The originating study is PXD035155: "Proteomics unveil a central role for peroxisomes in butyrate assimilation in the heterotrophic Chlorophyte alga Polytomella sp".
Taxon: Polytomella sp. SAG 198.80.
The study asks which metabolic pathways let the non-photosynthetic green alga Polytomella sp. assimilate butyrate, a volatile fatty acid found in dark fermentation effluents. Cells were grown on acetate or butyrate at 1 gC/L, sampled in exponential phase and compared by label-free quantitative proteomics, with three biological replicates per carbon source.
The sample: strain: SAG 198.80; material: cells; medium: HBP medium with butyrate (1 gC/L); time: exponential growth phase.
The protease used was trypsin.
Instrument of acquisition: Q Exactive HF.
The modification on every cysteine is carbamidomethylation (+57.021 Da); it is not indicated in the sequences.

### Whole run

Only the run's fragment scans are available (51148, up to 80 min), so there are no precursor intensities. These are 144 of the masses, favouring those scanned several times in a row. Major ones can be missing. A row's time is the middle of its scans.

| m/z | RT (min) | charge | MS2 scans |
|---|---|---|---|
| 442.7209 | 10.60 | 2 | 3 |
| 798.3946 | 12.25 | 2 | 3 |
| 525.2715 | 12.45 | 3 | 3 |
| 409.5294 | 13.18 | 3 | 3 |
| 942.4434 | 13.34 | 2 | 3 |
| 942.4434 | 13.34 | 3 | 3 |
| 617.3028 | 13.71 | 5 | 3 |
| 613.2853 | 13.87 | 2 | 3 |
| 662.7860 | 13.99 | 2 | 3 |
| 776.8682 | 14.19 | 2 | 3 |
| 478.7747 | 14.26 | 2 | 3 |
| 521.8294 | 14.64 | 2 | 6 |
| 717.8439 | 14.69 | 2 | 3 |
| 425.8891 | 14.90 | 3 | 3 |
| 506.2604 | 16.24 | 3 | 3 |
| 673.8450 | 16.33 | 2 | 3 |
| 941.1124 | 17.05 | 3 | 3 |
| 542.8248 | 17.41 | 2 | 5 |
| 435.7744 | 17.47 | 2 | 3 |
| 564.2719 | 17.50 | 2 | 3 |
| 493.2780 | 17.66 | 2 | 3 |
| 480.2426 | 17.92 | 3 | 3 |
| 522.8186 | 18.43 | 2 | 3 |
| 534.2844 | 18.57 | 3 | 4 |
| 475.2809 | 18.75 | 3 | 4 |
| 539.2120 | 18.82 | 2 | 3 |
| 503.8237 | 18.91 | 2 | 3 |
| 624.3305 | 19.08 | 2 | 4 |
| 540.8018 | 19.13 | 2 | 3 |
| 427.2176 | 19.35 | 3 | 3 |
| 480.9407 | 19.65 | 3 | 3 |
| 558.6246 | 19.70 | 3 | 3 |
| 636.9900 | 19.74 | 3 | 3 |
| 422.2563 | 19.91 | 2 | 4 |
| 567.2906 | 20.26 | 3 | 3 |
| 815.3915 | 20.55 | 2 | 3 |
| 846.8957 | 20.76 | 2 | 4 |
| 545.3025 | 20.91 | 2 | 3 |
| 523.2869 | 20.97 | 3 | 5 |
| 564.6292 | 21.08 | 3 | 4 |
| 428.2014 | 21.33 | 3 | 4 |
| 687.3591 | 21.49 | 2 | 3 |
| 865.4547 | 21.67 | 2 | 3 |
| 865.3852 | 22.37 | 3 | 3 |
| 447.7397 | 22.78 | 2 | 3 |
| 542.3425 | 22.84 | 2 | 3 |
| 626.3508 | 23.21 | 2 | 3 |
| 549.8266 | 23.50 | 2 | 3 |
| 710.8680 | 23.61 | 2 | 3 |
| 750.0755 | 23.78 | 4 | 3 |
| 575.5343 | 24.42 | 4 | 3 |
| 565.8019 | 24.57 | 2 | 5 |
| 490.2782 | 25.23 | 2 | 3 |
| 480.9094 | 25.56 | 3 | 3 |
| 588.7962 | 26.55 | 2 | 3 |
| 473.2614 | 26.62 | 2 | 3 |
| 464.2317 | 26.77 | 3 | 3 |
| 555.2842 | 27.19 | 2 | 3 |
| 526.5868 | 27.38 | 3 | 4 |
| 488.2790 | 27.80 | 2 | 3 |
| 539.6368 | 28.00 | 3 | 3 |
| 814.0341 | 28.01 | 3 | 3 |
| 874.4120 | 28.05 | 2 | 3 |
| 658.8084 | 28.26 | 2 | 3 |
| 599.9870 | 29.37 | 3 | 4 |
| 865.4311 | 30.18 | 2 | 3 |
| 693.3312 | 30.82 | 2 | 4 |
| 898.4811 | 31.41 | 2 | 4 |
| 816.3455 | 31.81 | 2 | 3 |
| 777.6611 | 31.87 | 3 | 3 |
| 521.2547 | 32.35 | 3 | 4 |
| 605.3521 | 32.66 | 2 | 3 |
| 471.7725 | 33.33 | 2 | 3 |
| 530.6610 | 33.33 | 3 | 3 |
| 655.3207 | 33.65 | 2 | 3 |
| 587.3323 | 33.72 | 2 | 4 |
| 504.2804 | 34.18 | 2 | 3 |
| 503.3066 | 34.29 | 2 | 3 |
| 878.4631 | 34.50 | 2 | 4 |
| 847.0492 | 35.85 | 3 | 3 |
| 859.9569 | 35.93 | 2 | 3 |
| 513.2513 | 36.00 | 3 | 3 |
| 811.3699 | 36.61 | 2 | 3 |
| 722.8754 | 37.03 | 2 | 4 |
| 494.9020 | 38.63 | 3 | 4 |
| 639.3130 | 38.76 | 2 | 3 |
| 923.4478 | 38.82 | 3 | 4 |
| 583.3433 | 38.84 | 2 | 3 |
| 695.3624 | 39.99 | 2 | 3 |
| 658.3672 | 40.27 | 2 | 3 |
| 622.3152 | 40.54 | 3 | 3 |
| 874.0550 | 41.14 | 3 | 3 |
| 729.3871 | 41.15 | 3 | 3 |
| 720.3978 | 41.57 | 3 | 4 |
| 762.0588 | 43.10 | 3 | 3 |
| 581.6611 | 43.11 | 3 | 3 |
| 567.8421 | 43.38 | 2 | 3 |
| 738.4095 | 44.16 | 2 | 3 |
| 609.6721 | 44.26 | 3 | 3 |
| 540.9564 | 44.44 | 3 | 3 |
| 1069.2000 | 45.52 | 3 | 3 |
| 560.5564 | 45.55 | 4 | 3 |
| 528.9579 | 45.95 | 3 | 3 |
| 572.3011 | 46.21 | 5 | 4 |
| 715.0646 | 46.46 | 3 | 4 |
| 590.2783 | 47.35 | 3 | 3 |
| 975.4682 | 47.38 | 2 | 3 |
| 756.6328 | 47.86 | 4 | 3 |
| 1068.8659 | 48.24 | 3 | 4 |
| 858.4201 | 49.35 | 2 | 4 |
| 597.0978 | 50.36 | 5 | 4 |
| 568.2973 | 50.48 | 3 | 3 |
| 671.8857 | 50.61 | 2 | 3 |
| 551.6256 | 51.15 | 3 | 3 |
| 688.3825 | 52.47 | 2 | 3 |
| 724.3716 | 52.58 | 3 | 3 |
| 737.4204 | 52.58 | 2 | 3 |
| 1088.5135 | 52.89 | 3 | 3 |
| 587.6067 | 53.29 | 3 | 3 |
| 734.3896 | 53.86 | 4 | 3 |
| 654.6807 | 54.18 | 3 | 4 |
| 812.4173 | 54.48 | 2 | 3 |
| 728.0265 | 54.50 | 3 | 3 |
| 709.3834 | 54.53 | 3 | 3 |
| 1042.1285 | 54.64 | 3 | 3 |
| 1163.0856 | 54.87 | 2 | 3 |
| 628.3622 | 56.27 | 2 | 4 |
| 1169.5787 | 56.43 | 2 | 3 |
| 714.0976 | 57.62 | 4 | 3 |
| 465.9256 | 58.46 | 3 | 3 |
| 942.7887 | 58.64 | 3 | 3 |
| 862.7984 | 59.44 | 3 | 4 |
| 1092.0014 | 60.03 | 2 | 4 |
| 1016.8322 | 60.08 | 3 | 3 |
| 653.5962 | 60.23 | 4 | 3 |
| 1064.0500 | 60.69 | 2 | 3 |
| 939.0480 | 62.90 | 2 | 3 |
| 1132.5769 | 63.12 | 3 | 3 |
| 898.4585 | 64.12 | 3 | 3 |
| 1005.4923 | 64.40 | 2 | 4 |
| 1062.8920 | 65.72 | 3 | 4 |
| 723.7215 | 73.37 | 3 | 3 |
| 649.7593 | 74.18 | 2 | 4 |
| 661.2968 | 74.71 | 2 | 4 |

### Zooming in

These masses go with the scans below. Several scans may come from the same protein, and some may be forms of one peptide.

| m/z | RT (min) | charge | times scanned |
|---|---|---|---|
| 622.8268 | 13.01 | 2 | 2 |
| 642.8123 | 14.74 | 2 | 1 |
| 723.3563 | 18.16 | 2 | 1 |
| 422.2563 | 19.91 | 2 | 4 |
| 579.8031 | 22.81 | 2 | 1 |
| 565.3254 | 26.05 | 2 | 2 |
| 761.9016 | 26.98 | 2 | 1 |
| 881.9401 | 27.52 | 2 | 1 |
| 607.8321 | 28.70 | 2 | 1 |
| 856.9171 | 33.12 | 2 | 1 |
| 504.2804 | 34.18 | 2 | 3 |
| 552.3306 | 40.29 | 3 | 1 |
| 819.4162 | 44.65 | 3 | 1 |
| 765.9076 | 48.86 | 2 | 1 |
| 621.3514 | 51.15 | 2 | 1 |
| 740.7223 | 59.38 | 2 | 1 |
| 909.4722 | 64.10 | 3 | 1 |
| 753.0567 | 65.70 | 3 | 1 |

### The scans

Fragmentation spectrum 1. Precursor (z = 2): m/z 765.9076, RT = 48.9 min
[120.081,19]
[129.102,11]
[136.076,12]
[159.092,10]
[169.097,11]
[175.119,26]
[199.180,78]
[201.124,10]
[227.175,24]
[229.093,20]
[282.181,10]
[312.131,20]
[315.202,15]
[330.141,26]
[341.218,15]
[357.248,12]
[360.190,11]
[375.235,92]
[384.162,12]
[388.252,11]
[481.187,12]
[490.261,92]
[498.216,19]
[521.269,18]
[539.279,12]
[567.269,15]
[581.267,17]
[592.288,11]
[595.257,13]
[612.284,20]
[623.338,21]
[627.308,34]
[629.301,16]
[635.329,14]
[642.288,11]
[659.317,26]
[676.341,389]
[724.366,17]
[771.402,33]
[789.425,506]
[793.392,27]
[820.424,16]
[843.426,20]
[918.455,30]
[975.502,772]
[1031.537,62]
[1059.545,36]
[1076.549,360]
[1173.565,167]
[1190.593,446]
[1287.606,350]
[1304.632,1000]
Assignments: 159.092 [immonium W] | 175.119 [y1+] | 199.180 [a2+] | 201.124 [TV internal] | 227.175 [b2+] | 229.093 [NN internal] | 312.131 [NNT-H2O internal] | 330.141 [NNT internal] | 341.218 [b3+] | 375.235 [y3+] | 490.261 [y4+] | 539.279 [b5-NH3+] | 659.317 [y5-NH3+] | 676.341 [y5+] | 789.425 [y6+] | 975.502 [y7+] | 1076.549 [y8+] | 1173.565 [y9-NH3+] | 1190.593 [y9+] | 1287.606 [y10-NH3+] | 1304.632 [y10+]
Likeliest peptide: LINNTWLWDTVR, probability 0.99
Source protein: Presequence protease mitochondrial-type C-terminal domain-containing protein (PPAR00522_LOCUS9113, A0A7S0UYD4, Polytomella parva)

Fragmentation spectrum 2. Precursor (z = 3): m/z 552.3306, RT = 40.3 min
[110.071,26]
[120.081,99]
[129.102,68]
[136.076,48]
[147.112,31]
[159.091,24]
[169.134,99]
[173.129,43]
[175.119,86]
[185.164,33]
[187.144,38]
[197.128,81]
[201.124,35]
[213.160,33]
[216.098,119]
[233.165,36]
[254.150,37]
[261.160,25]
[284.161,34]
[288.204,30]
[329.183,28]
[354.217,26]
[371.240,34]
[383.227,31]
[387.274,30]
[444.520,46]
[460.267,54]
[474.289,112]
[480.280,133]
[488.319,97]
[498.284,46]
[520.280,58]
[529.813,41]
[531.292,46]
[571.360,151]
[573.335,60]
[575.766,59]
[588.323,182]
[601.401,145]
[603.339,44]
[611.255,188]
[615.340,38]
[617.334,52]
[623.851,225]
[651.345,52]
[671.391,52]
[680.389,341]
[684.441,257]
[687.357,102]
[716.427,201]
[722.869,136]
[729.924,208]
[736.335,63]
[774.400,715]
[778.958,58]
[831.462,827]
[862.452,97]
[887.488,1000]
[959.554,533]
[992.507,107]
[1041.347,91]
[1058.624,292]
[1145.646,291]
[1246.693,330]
Assignments: 169.134 [a2+] | 173.129 [TV-CO internal] | 175.119 [y1+] | 185.164 [VL-CO internal] | 197.128 [b2+] | 201.124 [TV internal] | 213.160 [VL internal] | 288.204 [y2+] | 387.274 [y3+] | 480.280 [y8++] | 488.319 [y4+] | 529.813 [y9++] | 573.335 [y10++] | 601.401 [y5+] | 615.340 [y11-NH3++] | 623.851 [y11++] | 671.391 [y12-H2O++] | 680.389 [y12++] | 716.427 [y6+] | 729.924 [y13++] | 831.462 [y7+] | 959.554 [y8+] | 1058.624 [y9+] | 1145.646 [y10+] | 1246.693 [y11+]
Likeliest peptide: VPVLTSVKDDLTVLR, probability 0.99
Source protein: Betaine lipid synthase (PPAR00522_LOCUS6314, A0A7S0URH5, Polytomella parva)

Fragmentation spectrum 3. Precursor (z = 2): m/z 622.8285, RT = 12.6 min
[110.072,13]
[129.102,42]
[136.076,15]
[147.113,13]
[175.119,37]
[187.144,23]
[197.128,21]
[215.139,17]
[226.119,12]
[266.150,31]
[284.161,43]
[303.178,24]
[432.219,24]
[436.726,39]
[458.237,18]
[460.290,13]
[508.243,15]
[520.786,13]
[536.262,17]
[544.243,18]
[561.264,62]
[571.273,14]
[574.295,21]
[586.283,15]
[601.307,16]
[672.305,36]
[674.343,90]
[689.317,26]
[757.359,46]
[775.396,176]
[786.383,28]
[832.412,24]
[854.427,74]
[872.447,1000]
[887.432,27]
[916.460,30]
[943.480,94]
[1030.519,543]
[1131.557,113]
Assignments: 175.119 [y1+] | 187.144 [a2+] | 197.128 [b2-H2O+] | 215.139 [b2+] | 284.161 [b3-H2O+] | 303.178 [y2+] | 432.219 [y3+] | 436.726 [y7++] | 544.243 [y4-NH3+] | 561.264 [y4+] | 674.343 [y5+] | 775.396 [y6+] | 854.427 [y7-H2O+] | 872.447 [y7+] | 943.480 [y8+] | 1030.519 [y9+] | 1131.557 [y10+]
Likeliest peptide: LTSAPTIEEQR, probability 0.99
Source protein: Betaine lipid synthase (PPAR00522_LOCUS6314, A0A7S0URH5, Polytomella parva)

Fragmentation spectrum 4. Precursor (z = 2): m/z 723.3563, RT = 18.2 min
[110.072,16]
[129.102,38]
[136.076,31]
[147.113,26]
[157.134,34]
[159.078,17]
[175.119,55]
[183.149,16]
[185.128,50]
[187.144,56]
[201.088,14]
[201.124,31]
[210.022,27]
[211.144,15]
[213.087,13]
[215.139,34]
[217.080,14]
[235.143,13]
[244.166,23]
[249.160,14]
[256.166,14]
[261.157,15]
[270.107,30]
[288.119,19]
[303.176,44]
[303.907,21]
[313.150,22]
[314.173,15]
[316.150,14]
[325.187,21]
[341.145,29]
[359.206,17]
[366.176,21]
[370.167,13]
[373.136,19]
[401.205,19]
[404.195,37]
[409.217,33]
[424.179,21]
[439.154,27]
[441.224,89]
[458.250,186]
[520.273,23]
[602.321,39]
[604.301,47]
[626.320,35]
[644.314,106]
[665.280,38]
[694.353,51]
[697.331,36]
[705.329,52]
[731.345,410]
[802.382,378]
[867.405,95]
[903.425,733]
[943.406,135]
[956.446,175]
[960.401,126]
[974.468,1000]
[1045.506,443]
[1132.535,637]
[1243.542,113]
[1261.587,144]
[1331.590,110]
Assignments: 157.134 [a2+] | 175.119 [y1+] | 185.128 [b2+] | 201.088 [AE internal] | 217.080 [ES internal] | 270.107 [AES-H2O internal] | 288.119 [AES internal] | 314.173 [b3+] | 401.205 [b4+] | 441.224 [y3-NH3+] | 458.250 [y3+] | 626.320 [b7-H2O+] | 731.345 [y6+] | 903.425 [y8+] | 956.446 [y9-H2O+] | 974.468 [y9+] | 1045.506 [y10+] | 1132.535 [y11+] | 1261.587 [y12+]
Likeliest peptide: LAESAATASGEPWR, probability 0.99
Source protein: AB hydrolase-1 domain-containing protein (PPAR00522_LOCUS13068, A0A7S0YI64, Polytomella parva)

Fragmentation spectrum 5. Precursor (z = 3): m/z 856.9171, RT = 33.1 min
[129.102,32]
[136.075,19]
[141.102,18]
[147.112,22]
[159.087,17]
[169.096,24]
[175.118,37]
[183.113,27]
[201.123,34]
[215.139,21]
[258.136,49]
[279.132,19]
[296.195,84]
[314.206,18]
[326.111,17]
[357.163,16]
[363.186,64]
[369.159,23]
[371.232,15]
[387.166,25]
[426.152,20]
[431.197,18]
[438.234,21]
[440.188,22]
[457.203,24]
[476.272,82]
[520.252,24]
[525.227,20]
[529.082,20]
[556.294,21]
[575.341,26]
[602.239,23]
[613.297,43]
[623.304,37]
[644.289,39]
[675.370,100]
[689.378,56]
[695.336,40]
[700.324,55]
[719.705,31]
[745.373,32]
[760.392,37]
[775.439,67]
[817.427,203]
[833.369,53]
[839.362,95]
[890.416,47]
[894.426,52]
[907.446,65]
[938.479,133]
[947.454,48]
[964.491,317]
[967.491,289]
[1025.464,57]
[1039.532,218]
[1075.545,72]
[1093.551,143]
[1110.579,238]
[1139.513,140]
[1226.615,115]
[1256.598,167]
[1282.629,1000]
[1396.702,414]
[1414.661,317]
Assignments: nothing assigned
Likeliest peptide: no peptide assigned
Several fragments fit a peptide of similar m/z: APMGTYEFGANVISEK [z=2] - 147.112 [y1+] | 169.096 [b2+] | 363.186 [y3+] | 476.272 [y4+] | 575.341 [y5+] | 689.378 [y6+] | 1093.551 [y10+]

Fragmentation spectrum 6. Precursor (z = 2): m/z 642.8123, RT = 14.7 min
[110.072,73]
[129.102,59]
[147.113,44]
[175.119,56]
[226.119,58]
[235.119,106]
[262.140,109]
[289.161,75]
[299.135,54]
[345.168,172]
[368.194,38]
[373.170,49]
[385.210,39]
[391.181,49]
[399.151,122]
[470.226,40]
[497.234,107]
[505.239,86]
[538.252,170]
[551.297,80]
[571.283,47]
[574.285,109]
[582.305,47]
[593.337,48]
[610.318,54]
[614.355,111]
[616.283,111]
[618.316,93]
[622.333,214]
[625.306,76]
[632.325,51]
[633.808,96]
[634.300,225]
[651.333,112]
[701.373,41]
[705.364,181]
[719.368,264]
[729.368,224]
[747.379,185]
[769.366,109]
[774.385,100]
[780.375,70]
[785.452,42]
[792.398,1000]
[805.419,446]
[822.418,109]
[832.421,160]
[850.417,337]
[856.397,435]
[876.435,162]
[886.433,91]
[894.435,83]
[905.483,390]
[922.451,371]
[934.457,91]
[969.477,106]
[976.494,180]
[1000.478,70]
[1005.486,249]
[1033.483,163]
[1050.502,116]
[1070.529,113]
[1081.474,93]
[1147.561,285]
Assignments: 110.072 [immonium H] | 129.102 [y1-H2O+] | 147.113 [y1+] | 235.119 [b2+] | 262.140 [y2+] | 345.168 [b3-H2O+] | 368.194 [PQAA internal] | 373.170 [y3-H2O+] | 385.210 [AAEI internal] | 391.181 [y3+] | 497.234 [PQAAE internal] | 538.252 [y4+] | 574.285 [y10++] | 610.318 [PQAAEI internal] | 616.283 [b6-H2O+] | 633.808 [precursor-H2O++] | 634.300 [b6+] | 651.333 [y5+] | 729.368 [b7-H2O+] | 747.379 [b7+] | 780.375 [y6+] | 876.435 [b8-H2O+] | 922.451 [y8+] | 1005.486 [b9-H2O+] | 1033.483 [y9-NH3+] | 1050.502 [y9+] | 1147.561 [y10+]
Likeliest peptide: HPQAAEIFEDK, probability 0.99
Source protein: Betaine lipid synthase (PPAR00522_LOCUS6314, A0A7S0URH5, Polytomella parva)

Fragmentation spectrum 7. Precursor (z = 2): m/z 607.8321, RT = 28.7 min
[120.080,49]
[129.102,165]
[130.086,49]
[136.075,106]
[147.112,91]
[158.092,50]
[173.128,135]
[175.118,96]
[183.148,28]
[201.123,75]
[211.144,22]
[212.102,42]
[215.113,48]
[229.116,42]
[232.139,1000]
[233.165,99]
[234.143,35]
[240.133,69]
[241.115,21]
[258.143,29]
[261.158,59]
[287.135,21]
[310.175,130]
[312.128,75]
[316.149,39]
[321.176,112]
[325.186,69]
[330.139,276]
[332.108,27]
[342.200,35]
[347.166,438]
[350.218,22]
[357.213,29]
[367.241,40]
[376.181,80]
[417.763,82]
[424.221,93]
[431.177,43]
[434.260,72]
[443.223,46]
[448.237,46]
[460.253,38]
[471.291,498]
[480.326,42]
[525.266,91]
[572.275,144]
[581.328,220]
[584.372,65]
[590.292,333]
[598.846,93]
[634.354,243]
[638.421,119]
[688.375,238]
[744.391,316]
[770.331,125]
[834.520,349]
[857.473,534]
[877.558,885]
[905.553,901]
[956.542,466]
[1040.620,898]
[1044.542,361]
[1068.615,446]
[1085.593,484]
Assignments: 129.102 [y1-H2O+] | 130.086 [y1-NH3+] | 147.112 [y1+] | 173.128 [a2+] | 201.123 [b2+] | 316.149 [b3+] | 357.213 [y3-NH3+] | 471.291 [y4+] | 584.372 [y5+]
Likeliest peptide: SLDSEVIPNIK, probability 0.55
Source protein: CobW C-terminal domain-containing protein (PPAR00522_LOCUS6472, A0A7S0YDA2, Polytomella parva), if the peptide is right

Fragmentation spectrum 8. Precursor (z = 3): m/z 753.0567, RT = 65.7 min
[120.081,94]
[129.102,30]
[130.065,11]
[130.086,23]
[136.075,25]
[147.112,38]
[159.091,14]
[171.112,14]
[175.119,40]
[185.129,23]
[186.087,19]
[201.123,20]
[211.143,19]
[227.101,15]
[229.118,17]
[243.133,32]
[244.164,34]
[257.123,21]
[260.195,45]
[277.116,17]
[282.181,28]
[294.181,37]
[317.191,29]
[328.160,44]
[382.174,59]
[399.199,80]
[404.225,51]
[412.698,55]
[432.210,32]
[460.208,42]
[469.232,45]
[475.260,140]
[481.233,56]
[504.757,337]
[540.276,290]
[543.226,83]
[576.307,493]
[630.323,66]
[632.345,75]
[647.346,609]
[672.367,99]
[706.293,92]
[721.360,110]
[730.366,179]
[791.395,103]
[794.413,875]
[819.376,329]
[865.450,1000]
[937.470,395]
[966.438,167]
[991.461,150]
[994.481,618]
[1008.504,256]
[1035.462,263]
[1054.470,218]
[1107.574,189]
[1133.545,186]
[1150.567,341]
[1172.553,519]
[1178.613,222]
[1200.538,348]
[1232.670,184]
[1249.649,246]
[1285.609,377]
Assignments: 120.081 [immonium F] | 171.112 [AV internal] | 175.119 [y1+] | 185.129 [LA internal] | 186.087 [AN internal] | 211.143 [PL internal] | 243.133 [LE internal] | 257.123 [AAN internal] | 282.181 [PLA internal] | 317.191 [y3+] | 328.160 [b4+] | 382.174 [b5-NH3+] | 399.199 [b5+] | 404.225 [y4+] | 475.260 [y5+] | 481.233 [b6-NH3+] | 576.307 [y6+] | 630.323 [y7-NH3+] | 647.346 [y7+] | 794.413 [y8+] | 865.450 [y9+] | 937.470 [b10+] | 994.481 [y10+] | 1008.504 [b11+] | 1107.574 [y11+] | 1133.545 [b13-NH3+] | 1178.613 [y12+] | 1249.649 [y13+]
Likeliest peptide: AAANAVNDPLAAALEAFATASAAR, probability 0.99
Source protein: AB hydrolase-1 domain-containing protein (PPAR00522_LOCUS13068, A0A7S0YI64, Polytomella parva)

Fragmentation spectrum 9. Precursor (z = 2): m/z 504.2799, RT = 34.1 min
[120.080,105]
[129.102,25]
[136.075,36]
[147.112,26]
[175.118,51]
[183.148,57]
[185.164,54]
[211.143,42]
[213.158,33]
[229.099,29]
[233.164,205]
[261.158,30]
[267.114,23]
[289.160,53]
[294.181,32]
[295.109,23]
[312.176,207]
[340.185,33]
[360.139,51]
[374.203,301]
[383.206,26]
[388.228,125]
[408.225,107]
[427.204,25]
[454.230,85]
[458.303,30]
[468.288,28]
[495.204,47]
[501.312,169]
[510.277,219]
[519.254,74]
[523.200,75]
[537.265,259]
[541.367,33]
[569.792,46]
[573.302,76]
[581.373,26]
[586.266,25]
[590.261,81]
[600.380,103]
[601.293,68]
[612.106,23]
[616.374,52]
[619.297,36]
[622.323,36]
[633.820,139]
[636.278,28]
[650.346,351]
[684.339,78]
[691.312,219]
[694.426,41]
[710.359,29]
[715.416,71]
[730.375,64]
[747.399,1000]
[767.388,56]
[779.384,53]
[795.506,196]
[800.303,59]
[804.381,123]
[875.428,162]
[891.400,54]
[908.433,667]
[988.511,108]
Assignments: 120.080 [immonium F] | 129.102 [y1-H2O+] | 147.112 [y1+] | 233.164 [a2+] | 261.158 [b2+] | 294.181 [y2+] | 340.185 [PLE internal] | 374.203 [y6++] | 408.225 [y3+] | 454.230 [PLEN internal] | 519.254 [y4-H2O+] | 537.265 [y4+] | 601.293 [PLENF internal] | 650.346 [y5+] | 730.375 [y6-NH3+] | 747.399 [y6+]
Likeliest peptide: FIPLENFK, probability 0.95
Source protein: Betaine lipid synthase (PPAR00522_LOCUS6314, A0A7S0URH5, Polytomella parva)

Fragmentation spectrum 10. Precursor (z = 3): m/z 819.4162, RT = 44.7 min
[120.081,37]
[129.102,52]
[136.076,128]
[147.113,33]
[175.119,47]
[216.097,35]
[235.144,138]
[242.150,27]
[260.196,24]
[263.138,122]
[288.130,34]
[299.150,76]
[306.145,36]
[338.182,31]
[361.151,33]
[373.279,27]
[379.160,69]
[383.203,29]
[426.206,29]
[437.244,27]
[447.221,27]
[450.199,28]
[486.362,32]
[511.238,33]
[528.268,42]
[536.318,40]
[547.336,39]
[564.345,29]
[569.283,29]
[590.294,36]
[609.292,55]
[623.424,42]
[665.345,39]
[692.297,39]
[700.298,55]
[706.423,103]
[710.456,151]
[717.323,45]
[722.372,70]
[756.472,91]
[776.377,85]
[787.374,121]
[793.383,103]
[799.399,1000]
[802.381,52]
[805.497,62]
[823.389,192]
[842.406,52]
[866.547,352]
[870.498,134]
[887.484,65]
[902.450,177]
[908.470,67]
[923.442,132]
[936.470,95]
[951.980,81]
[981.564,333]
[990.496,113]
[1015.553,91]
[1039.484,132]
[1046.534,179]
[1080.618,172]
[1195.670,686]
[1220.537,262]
Assignments: 129.102 [y1-H2O+] | 136.076 [immonium Y] | 147.113 [y1+] | 235.144 [a2+] | 260.196 [y2+] | 263.138 [b2+] | 338.182 [SHL internal] | 361.151 [YSQ-H2O internal] | 373.279 [y3+] | 379.160 [YSQ internal] | 426.206 [b3+] | 450.199 [SQYA internal] | 486.362 [y4+] | 623.424 [y5+] | 710.456 [y6+] | 866.547 [y8+] | 908.470 [y17++] | 981.564 [y9+] | 1195.670 [y11+]
Likeliest peptide: VYYSQYAGTEVDVDGVSHLLLK, probability 0.99
Source protein: 20 kDa chaperonin, chloroplastic (PPAR00522_LOCUS14224, A0A7S0VBJ0, Polytomella parva)

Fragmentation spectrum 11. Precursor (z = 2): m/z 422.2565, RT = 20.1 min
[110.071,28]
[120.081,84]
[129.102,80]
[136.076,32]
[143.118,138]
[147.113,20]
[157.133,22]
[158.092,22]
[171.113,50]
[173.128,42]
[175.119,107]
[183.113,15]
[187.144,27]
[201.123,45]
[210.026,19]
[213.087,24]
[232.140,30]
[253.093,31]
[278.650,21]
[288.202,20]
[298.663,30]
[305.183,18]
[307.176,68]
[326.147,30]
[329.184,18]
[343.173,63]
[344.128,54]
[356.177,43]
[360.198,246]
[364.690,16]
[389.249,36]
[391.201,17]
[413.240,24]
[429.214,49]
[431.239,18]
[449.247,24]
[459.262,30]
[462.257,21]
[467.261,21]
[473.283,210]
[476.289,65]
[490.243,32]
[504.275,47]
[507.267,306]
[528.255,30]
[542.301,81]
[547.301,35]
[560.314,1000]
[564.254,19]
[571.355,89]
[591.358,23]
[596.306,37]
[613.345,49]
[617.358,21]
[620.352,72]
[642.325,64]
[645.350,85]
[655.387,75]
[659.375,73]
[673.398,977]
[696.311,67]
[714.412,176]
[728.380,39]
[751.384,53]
Assignments: 143.118 [a2+] | 158.092 [y1-NH3+] | 171.113 [b2+] | 173.128 [LS-CO internal] | 175.119 [y1+] | 183.113 [LS-H2O internal] | 201.123 [LS internal] | 232.140 [y2+] | 329.184 [SIQ internal] | 343.173 [y3-NH3+] | 360.198 [y3+] | 473.283 [y4+] | 542.301 [y5-H2O+] | 560.314 [y5+] | 655.387 [y6-H2O+] | 673.398 [y6+]
Likeliest peptide: GILSIQGR, probability 0.99
Source protein: CobW C-terminal domain-containing protein (PPAR00522_LOCUS6472, A0A7S0YDA2, Polytomella parva)

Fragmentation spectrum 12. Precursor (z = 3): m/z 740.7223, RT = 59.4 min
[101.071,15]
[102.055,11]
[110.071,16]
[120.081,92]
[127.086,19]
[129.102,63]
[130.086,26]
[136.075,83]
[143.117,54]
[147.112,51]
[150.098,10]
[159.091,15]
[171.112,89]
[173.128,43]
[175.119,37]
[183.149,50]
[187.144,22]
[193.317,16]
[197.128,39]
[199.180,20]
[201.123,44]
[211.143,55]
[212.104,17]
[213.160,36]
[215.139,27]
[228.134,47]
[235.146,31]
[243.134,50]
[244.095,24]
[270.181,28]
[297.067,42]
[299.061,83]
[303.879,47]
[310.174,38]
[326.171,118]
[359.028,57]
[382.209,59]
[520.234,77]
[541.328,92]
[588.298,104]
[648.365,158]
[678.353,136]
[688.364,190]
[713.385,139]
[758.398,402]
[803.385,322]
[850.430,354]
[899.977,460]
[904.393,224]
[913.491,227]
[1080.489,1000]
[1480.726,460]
Assignments: 102.055 [immonium E] | 129.102 [y1-H2O+] | 130.086 [y1-NH3+] | 136.075 [immonium Y] | 143.117 [a2+] | 147.112 [y1+] | 171.112 [b2+] | 228.134 [GIG internal] | 270.181 [b3+] | 326.171 [PID internal] | 588.298 [PIDYV internal] | 688.364 [y6+] | 758.398 [b7+] | 803.385 [y7+] | 1080.489 [y10+]
Likeliest peptide: AVVPIDYVLGIGGYDINNAEK, probability 0.90
Source protein: CobW C-terminal domain-containing protein (PPAR00522_LOCUS6472, A0A7S0YDA2, Polytomella parva)

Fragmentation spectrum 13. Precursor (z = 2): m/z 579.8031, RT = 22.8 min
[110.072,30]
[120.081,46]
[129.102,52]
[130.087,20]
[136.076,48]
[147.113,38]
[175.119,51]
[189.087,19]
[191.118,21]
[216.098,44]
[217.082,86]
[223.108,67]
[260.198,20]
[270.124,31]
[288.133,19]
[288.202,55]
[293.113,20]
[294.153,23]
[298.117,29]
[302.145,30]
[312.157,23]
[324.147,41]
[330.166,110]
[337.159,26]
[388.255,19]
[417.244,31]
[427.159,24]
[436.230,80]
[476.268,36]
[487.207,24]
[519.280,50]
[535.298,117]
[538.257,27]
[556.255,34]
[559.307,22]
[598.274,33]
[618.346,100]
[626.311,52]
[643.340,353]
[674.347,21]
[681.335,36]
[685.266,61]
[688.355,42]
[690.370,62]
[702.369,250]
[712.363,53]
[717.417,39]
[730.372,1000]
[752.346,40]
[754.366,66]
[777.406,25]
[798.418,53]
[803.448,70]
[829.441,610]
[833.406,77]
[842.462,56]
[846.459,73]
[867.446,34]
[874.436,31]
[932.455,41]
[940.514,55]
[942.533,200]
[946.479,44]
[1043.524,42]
Assignments: 175.119 [y1+] | 189.087 [a2+] | 217.082 [b2+] | 288.202 [y2+] | 312.157 [b3-H2O+] | 330.166 [b3+] | 417.244 [y3+] | 626.311 [y5-NH3+] | 643.340 [y5+] | 712.363 [y6-H2O+] | 730.372 [y6+] | 829.441 [y7+] | 942.533 [y8+]
Likeliest peptide: TDLVSPEELR, probability 0.99
Source protein: CobW C-terminal domain-containing protein (PPAR00522_LOCUS6472, A0A7S0YDA2, Polytomella parva)

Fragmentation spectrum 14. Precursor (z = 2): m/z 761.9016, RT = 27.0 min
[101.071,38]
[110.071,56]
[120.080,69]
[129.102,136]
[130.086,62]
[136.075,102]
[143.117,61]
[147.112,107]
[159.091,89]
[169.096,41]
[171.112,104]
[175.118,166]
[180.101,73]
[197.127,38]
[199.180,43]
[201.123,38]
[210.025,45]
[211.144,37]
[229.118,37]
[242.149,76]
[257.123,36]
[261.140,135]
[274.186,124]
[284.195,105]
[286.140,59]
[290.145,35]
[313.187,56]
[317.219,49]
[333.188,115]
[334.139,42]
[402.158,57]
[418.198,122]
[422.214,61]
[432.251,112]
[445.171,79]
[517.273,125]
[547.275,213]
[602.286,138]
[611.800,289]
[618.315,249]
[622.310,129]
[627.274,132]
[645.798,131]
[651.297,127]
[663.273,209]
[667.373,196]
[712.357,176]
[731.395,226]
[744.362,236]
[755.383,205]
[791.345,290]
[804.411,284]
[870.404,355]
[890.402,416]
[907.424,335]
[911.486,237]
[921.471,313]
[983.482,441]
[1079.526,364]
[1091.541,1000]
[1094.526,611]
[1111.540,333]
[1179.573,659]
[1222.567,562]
Assignments: 101.071 [immonium Q] | 110.071 [immonium H] | 129.102 [y1-H2O+] | 130.086 [y1-NH3+] | 143.117 [a2+] | 147.112 [y1+] | 159.091 [immonium W] | 171.112 [b2+] | 201.123 [LD-CO internal] | 229.118 [LD internal] | 242.149 [IQ internal] | 257.123 [QQ internal] | 284.195 [b3+] | 286.140 [ADV internal] | 313.187 [AIQ internal] | 333.188 [y2+] | 432.251 [y3+] | 547.275 [y9-H2O++] | 611.800 [y10-NH3++] | 618.315 [y5+] | 712.357 [y12++] | 755.383 [y6+] | 870.404 [y7+] | 983.482 [y8+] | 1091.541 [b10+] | 1094.526 [y9-NH3+] | 1111.540 [y9+] | 1222.567 [y10-NH3+]
Likeliest peptide: VAIQQLDHADVWK, probability 0.99
Source protein: Betaine lipid synthase (PPAR00522_LOCUS6314, A0A7S0URH5, Polytomella parva)

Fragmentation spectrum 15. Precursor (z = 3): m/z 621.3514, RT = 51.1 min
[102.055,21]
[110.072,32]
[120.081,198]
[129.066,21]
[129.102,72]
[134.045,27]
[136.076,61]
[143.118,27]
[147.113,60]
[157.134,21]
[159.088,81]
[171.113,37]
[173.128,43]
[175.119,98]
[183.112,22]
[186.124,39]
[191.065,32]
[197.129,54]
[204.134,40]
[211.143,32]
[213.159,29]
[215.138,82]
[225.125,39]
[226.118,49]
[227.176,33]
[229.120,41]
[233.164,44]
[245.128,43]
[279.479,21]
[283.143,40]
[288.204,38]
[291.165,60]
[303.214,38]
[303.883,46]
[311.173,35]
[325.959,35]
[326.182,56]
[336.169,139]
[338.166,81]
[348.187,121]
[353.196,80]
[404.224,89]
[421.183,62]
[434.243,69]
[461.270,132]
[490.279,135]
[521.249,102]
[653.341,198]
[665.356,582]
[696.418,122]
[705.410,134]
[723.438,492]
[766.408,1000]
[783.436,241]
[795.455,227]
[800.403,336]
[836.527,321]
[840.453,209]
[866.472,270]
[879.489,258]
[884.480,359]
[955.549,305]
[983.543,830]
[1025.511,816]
Assignments: 120.081 [immonium F] | 129.102 [y1-H2O+] | 143.118 [LG-CO internal] | 147.113 [y1+] | 171.113 [LG internal] | 186.124 [y2-H2O+] | 197.129 [PV internal] | 204.134 [y2+] | 211.143 [LP internal] | 213.159 [VI internal] | 215.138 [IT internal] | 291.165 [y3+] | 348.187 [y4+] | 461.270 [y5+] | 665.356 [y7+] | 766.408 [y8+] | 783.436 [b7+] | 866.472 [b8-H2O+] | 879.489 [y9+] | 884.480 [b8+] | 955.549 [a9+] | 983.543 [b9+]
Likeliest peptide: TDTRLPVTVITGFLGSGK, probability 0.99
Source protein: CobW C-terminal domain-containing protein (PPAR00522_LOCUS6472, A0A7S0YDA2, Polytomella parva)

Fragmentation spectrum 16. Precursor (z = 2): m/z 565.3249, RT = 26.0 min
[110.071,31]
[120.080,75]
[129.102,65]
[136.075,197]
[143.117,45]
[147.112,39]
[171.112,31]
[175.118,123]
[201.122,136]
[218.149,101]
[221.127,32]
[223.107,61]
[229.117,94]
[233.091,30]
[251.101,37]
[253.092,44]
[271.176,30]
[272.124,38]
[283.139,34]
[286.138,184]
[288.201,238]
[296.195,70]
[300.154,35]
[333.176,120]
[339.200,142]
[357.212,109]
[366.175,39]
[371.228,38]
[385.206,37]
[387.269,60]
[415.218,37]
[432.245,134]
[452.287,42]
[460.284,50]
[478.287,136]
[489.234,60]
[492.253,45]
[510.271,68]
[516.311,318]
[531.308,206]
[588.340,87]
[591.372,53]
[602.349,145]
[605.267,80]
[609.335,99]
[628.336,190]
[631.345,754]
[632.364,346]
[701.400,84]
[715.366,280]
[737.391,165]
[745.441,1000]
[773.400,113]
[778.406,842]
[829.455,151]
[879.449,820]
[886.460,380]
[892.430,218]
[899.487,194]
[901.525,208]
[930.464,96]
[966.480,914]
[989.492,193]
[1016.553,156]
Assignments: 129.102 [y1-H2O+] | 147.112 [y1+] | 201.122 [a2+] | 218.149 [y2+] | 229.117 [b2+] | 272.124 [DGV internal] | 286.138 [b3+] | 333.176 [y3+] | 357.212 [a4+] | 371.228 [GVIT internal] | 385.206 [b4+] | 415.218 [y4-NH3+] | 432.245 [y4+] | 531.308 [y5+] | 632.364 [y6+] | 745.441 [y7+] | 901.525 [y9+] | 1016.553 [y10+]
Likeliest peptide: LDGVITVVDAK, probability 0.99
Source protein: CobW C-terminal domain-containing protein (PPAR00522_LOCUS6472, A0A7S0YDA2, Polytomella parva)
Probable co-eluting peptide: YSTFDEVIR [z=2] - 175.118 [y1+] | 251.101 [b2+] | 288.201 [y2+] | 387.269 [y3+] | 516.311 [y4+] | 778.406 [y6+] | 879.449 [y7+] | 966.480 [y8+]

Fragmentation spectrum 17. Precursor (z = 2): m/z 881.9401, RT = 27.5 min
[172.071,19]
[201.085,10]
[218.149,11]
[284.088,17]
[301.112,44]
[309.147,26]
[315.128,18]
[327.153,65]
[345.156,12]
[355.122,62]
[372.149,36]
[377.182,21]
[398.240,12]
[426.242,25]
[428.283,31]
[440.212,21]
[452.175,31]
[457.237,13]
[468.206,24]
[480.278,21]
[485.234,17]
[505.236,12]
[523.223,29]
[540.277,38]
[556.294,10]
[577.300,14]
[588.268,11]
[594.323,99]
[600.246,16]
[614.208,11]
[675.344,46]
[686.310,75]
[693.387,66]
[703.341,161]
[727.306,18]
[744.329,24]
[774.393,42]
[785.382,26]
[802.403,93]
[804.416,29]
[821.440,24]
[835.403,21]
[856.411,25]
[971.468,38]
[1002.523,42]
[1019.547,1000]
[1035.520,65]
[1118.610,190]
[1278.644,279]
Assignments: 172.071 [b2+] | 201.085 [EA internal] | 218.149 [y2+] | 284.088 [b3-NH3+] | 301.112 [b3+] | 315.128 [NEA internal] | 345.156 [ALC internal] | 355.122 [b4-NH3+] | 372.149 [b4+] | 377.182 [VNY internal] | 457.237 [a5+] | 468.206 [b5-NH3+] | 480.278 [y4+] | 485.234 [b5+] | 505.236 [QVNY internal] | 540.277 [PTQVN internal] | 577.300 [y5-NH3+] | 594.323 [y5+] | 693.387 [y6+] | 703.341 [PTQVNY internal] | 727.306 [b7-NH3+] | 744.329 [b7+] | 804.416 [y7-NH3+] | 821.440 [y7+] | 1002.523 [y9-NH3+] | 1019.547 [y9+] | 1118.610 [y10+] | 1278.644 [y11+]
Likeliest peptide: GNEALCVPTQVNYVAK, probability 0.99
Source protein: Presequence protease mitochondrial-type C-terminal domain-containing protein (PPAR00522_LOCUS9113, A0A7S0UYD4, Polytomella parva)

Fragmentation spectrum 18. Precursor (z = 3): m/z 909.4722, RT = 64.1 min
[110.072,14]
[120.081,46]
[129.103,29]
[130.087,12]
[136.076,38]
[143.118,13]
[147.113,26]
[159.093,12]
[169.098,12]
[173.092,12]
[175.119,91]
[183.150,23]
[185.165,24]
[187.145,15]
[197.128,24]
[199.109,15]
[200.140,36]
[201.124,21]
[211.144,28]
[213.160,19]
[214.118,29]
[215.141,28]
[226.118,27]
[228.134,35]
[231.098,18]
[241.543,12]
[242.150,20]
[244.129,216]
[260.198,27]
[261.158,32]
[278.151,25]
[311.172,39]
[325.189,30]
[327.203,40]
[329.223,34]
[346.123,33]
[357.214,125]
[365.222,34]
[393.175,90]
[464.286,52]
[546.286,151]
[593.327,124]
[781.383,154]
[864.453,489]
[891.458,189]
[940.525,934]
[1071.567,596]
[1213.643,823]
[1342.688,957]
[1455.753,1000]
Assignments: 110.072 [immonium H] | 120.081 [immonium F] | 129.103 [y1-H2O+] | 130.087 [y1-NH3+] | 147.113 [y1+] | 173.092 [TA internal] | 185.165 [VI-CO internal] | 187.145 [IT-CO internal] | 197.128 [IT-H2O internal] | 200.140 [NI-CO internal] | 213.160 [VI internal] | 214.118 [VN internal] | 215.141 [IT internal] | 226.118 [b3-H2O+] | 228.134 [NI internal] | 244.129 [b3+] | 260.198 [y2+] | 261.158 [FL internal] | 327.203 [IVN internal] | 346.123 [SEE internal] | 357.214 [b4+] | 464.286 [y4+] | 593.327 [y5+] | 940.525 [y8+] | 1071.567 [b11+] | 1213.643 [y11+] | 1342.688 [y12+] | 1455.753 [y13+]
Likeliest peptide: SGVIVNITASEEAIEAAMPHIEGFLK, probability 0.90
Source protein: Presequence protease mitochondrial-type C-terminal domain-containing protein (PPAR00522_LOCUS9113, A0A7S0UYD4, Polytomella parva)

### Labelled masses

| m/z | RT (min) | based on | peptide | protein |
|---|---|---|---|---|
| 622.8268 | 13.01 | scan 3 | LTSAPTIEEQR | Betaine lipid synthase (A0A7S0URH5) |
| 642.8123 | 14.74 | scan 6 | HPQAAEIFEDK | Betaine lipid synthase (A0A7S0URH5) |
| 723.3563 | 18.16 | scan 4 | LAESAATASGEPWR | AB hydrolase-1 domain-containing protein (A0A7S0YI64) |
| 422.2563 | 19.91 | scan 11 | GILSIQGR | CobW C-terminal domain-containing protein (A0A7S0YDA2) |
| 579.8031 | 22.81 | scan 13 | TDLVSPEELR | CobW C-terminal domain-containing protein (A0A7S0YDA2) |
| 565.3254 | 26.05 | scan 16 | LDGVITVVDAK | CobW C-terminal domain-containing protein (A0A7S0YDA2) |
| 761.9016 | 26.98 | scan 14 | VAIQQLDHADVWK | Betaine lipid synthase (A0A7S0URH5) |
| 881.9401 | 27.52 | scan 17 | GNEALCVPTQVNYVAK | Presequence protease mitochondrial-type C-terminal domain-containing protein (A0A7S0UYD4) |
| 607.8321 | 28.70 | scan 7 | SLDSEVIPNIK (uncertain) | CobW C-terminal domain-containing protein (A0A7S0YDA2), if the peptide is right |
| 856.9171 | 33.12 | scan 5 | not assigned | - |
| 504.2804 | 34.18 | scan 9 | FIPLENFK | Betaine lipid synthase (A0A7S0URH5) |
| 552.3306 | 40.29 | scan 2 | VPVLTSVKDDLTVLR | Betaine lipid synthase (A0A7S0URH5) |
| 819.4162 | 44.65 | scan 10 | VYYSQYAGTEVDVDGVSHLLLK | 20 kDa chaperonin, chloroplastic (A0A7S0VBJ0) |
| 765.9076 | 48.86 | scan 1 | LINNTWLWDTVR | Presequence protease mitochondrial-type C-terminal domain-containing protein (A0A7S0UYD4) |
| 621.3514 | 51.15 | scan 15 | TDTRLPVTVITGFLGSGK | CobW C-terminal domain-containing protein (A0A7S0YDA2) |
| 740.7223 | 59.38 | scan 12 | AVVPIDYVLGIGGYDINNAEK | CobW C-terminal domain-containing protein (A0A7S0YDA2) |
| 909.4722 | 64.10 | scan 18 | SGVIVNITASEEAIEAAMPHIEGFLK | Presequence protease mitochondrial-type C-terminal domain-containing protein (A0A7S0UYD4) |
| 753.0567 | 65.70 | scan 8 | AAANAVNDPLAAALEAFATASAAR | AB hydrolase-1 domain-containing protein (A0A7S0YI64) |

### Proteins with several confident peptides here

- Scans 1, 17 and 18: 3 peptides of Presequence protease mitochondrial-type C-terminal domain-containing protein (PPAR00522_LOCUS9113, A0A7S0UYD4, Polytomella parva). These scans cover residues 50-75, 115-130 and 165-176 of its 232 residues.
- Scans 2, 3, 6, 9 and 14: 5 peptides of Betaine lipid synthase (PPAR00522_LOCUS6314, A0A7S0URH5, Polytomella parva). These scans cover residues 25-39, 113-120, 359-371, 378-388 and 441-451 of its 677 residues.
- Scans 4 and 8: 2 peptides of AB hydrolase-1 domain-containing protein (PPAR00522_LOCUS13068, A0A7S0YI64, Polytomella parva). These scans cover residues 88-101 and 319-342 of its 502 residues.
- Scans 11, 12, 13, 15 and 16: 5 peptides of CobW C-terminal domain-containing protein (PPAR00522_LOCUS6472, A0A7S0YDA2, Polytomella parva). These scans cover residues 58-75, 182-192, 237-246, 267-287 and 409-416 of its 484 residues. Scan 7 may belong here too.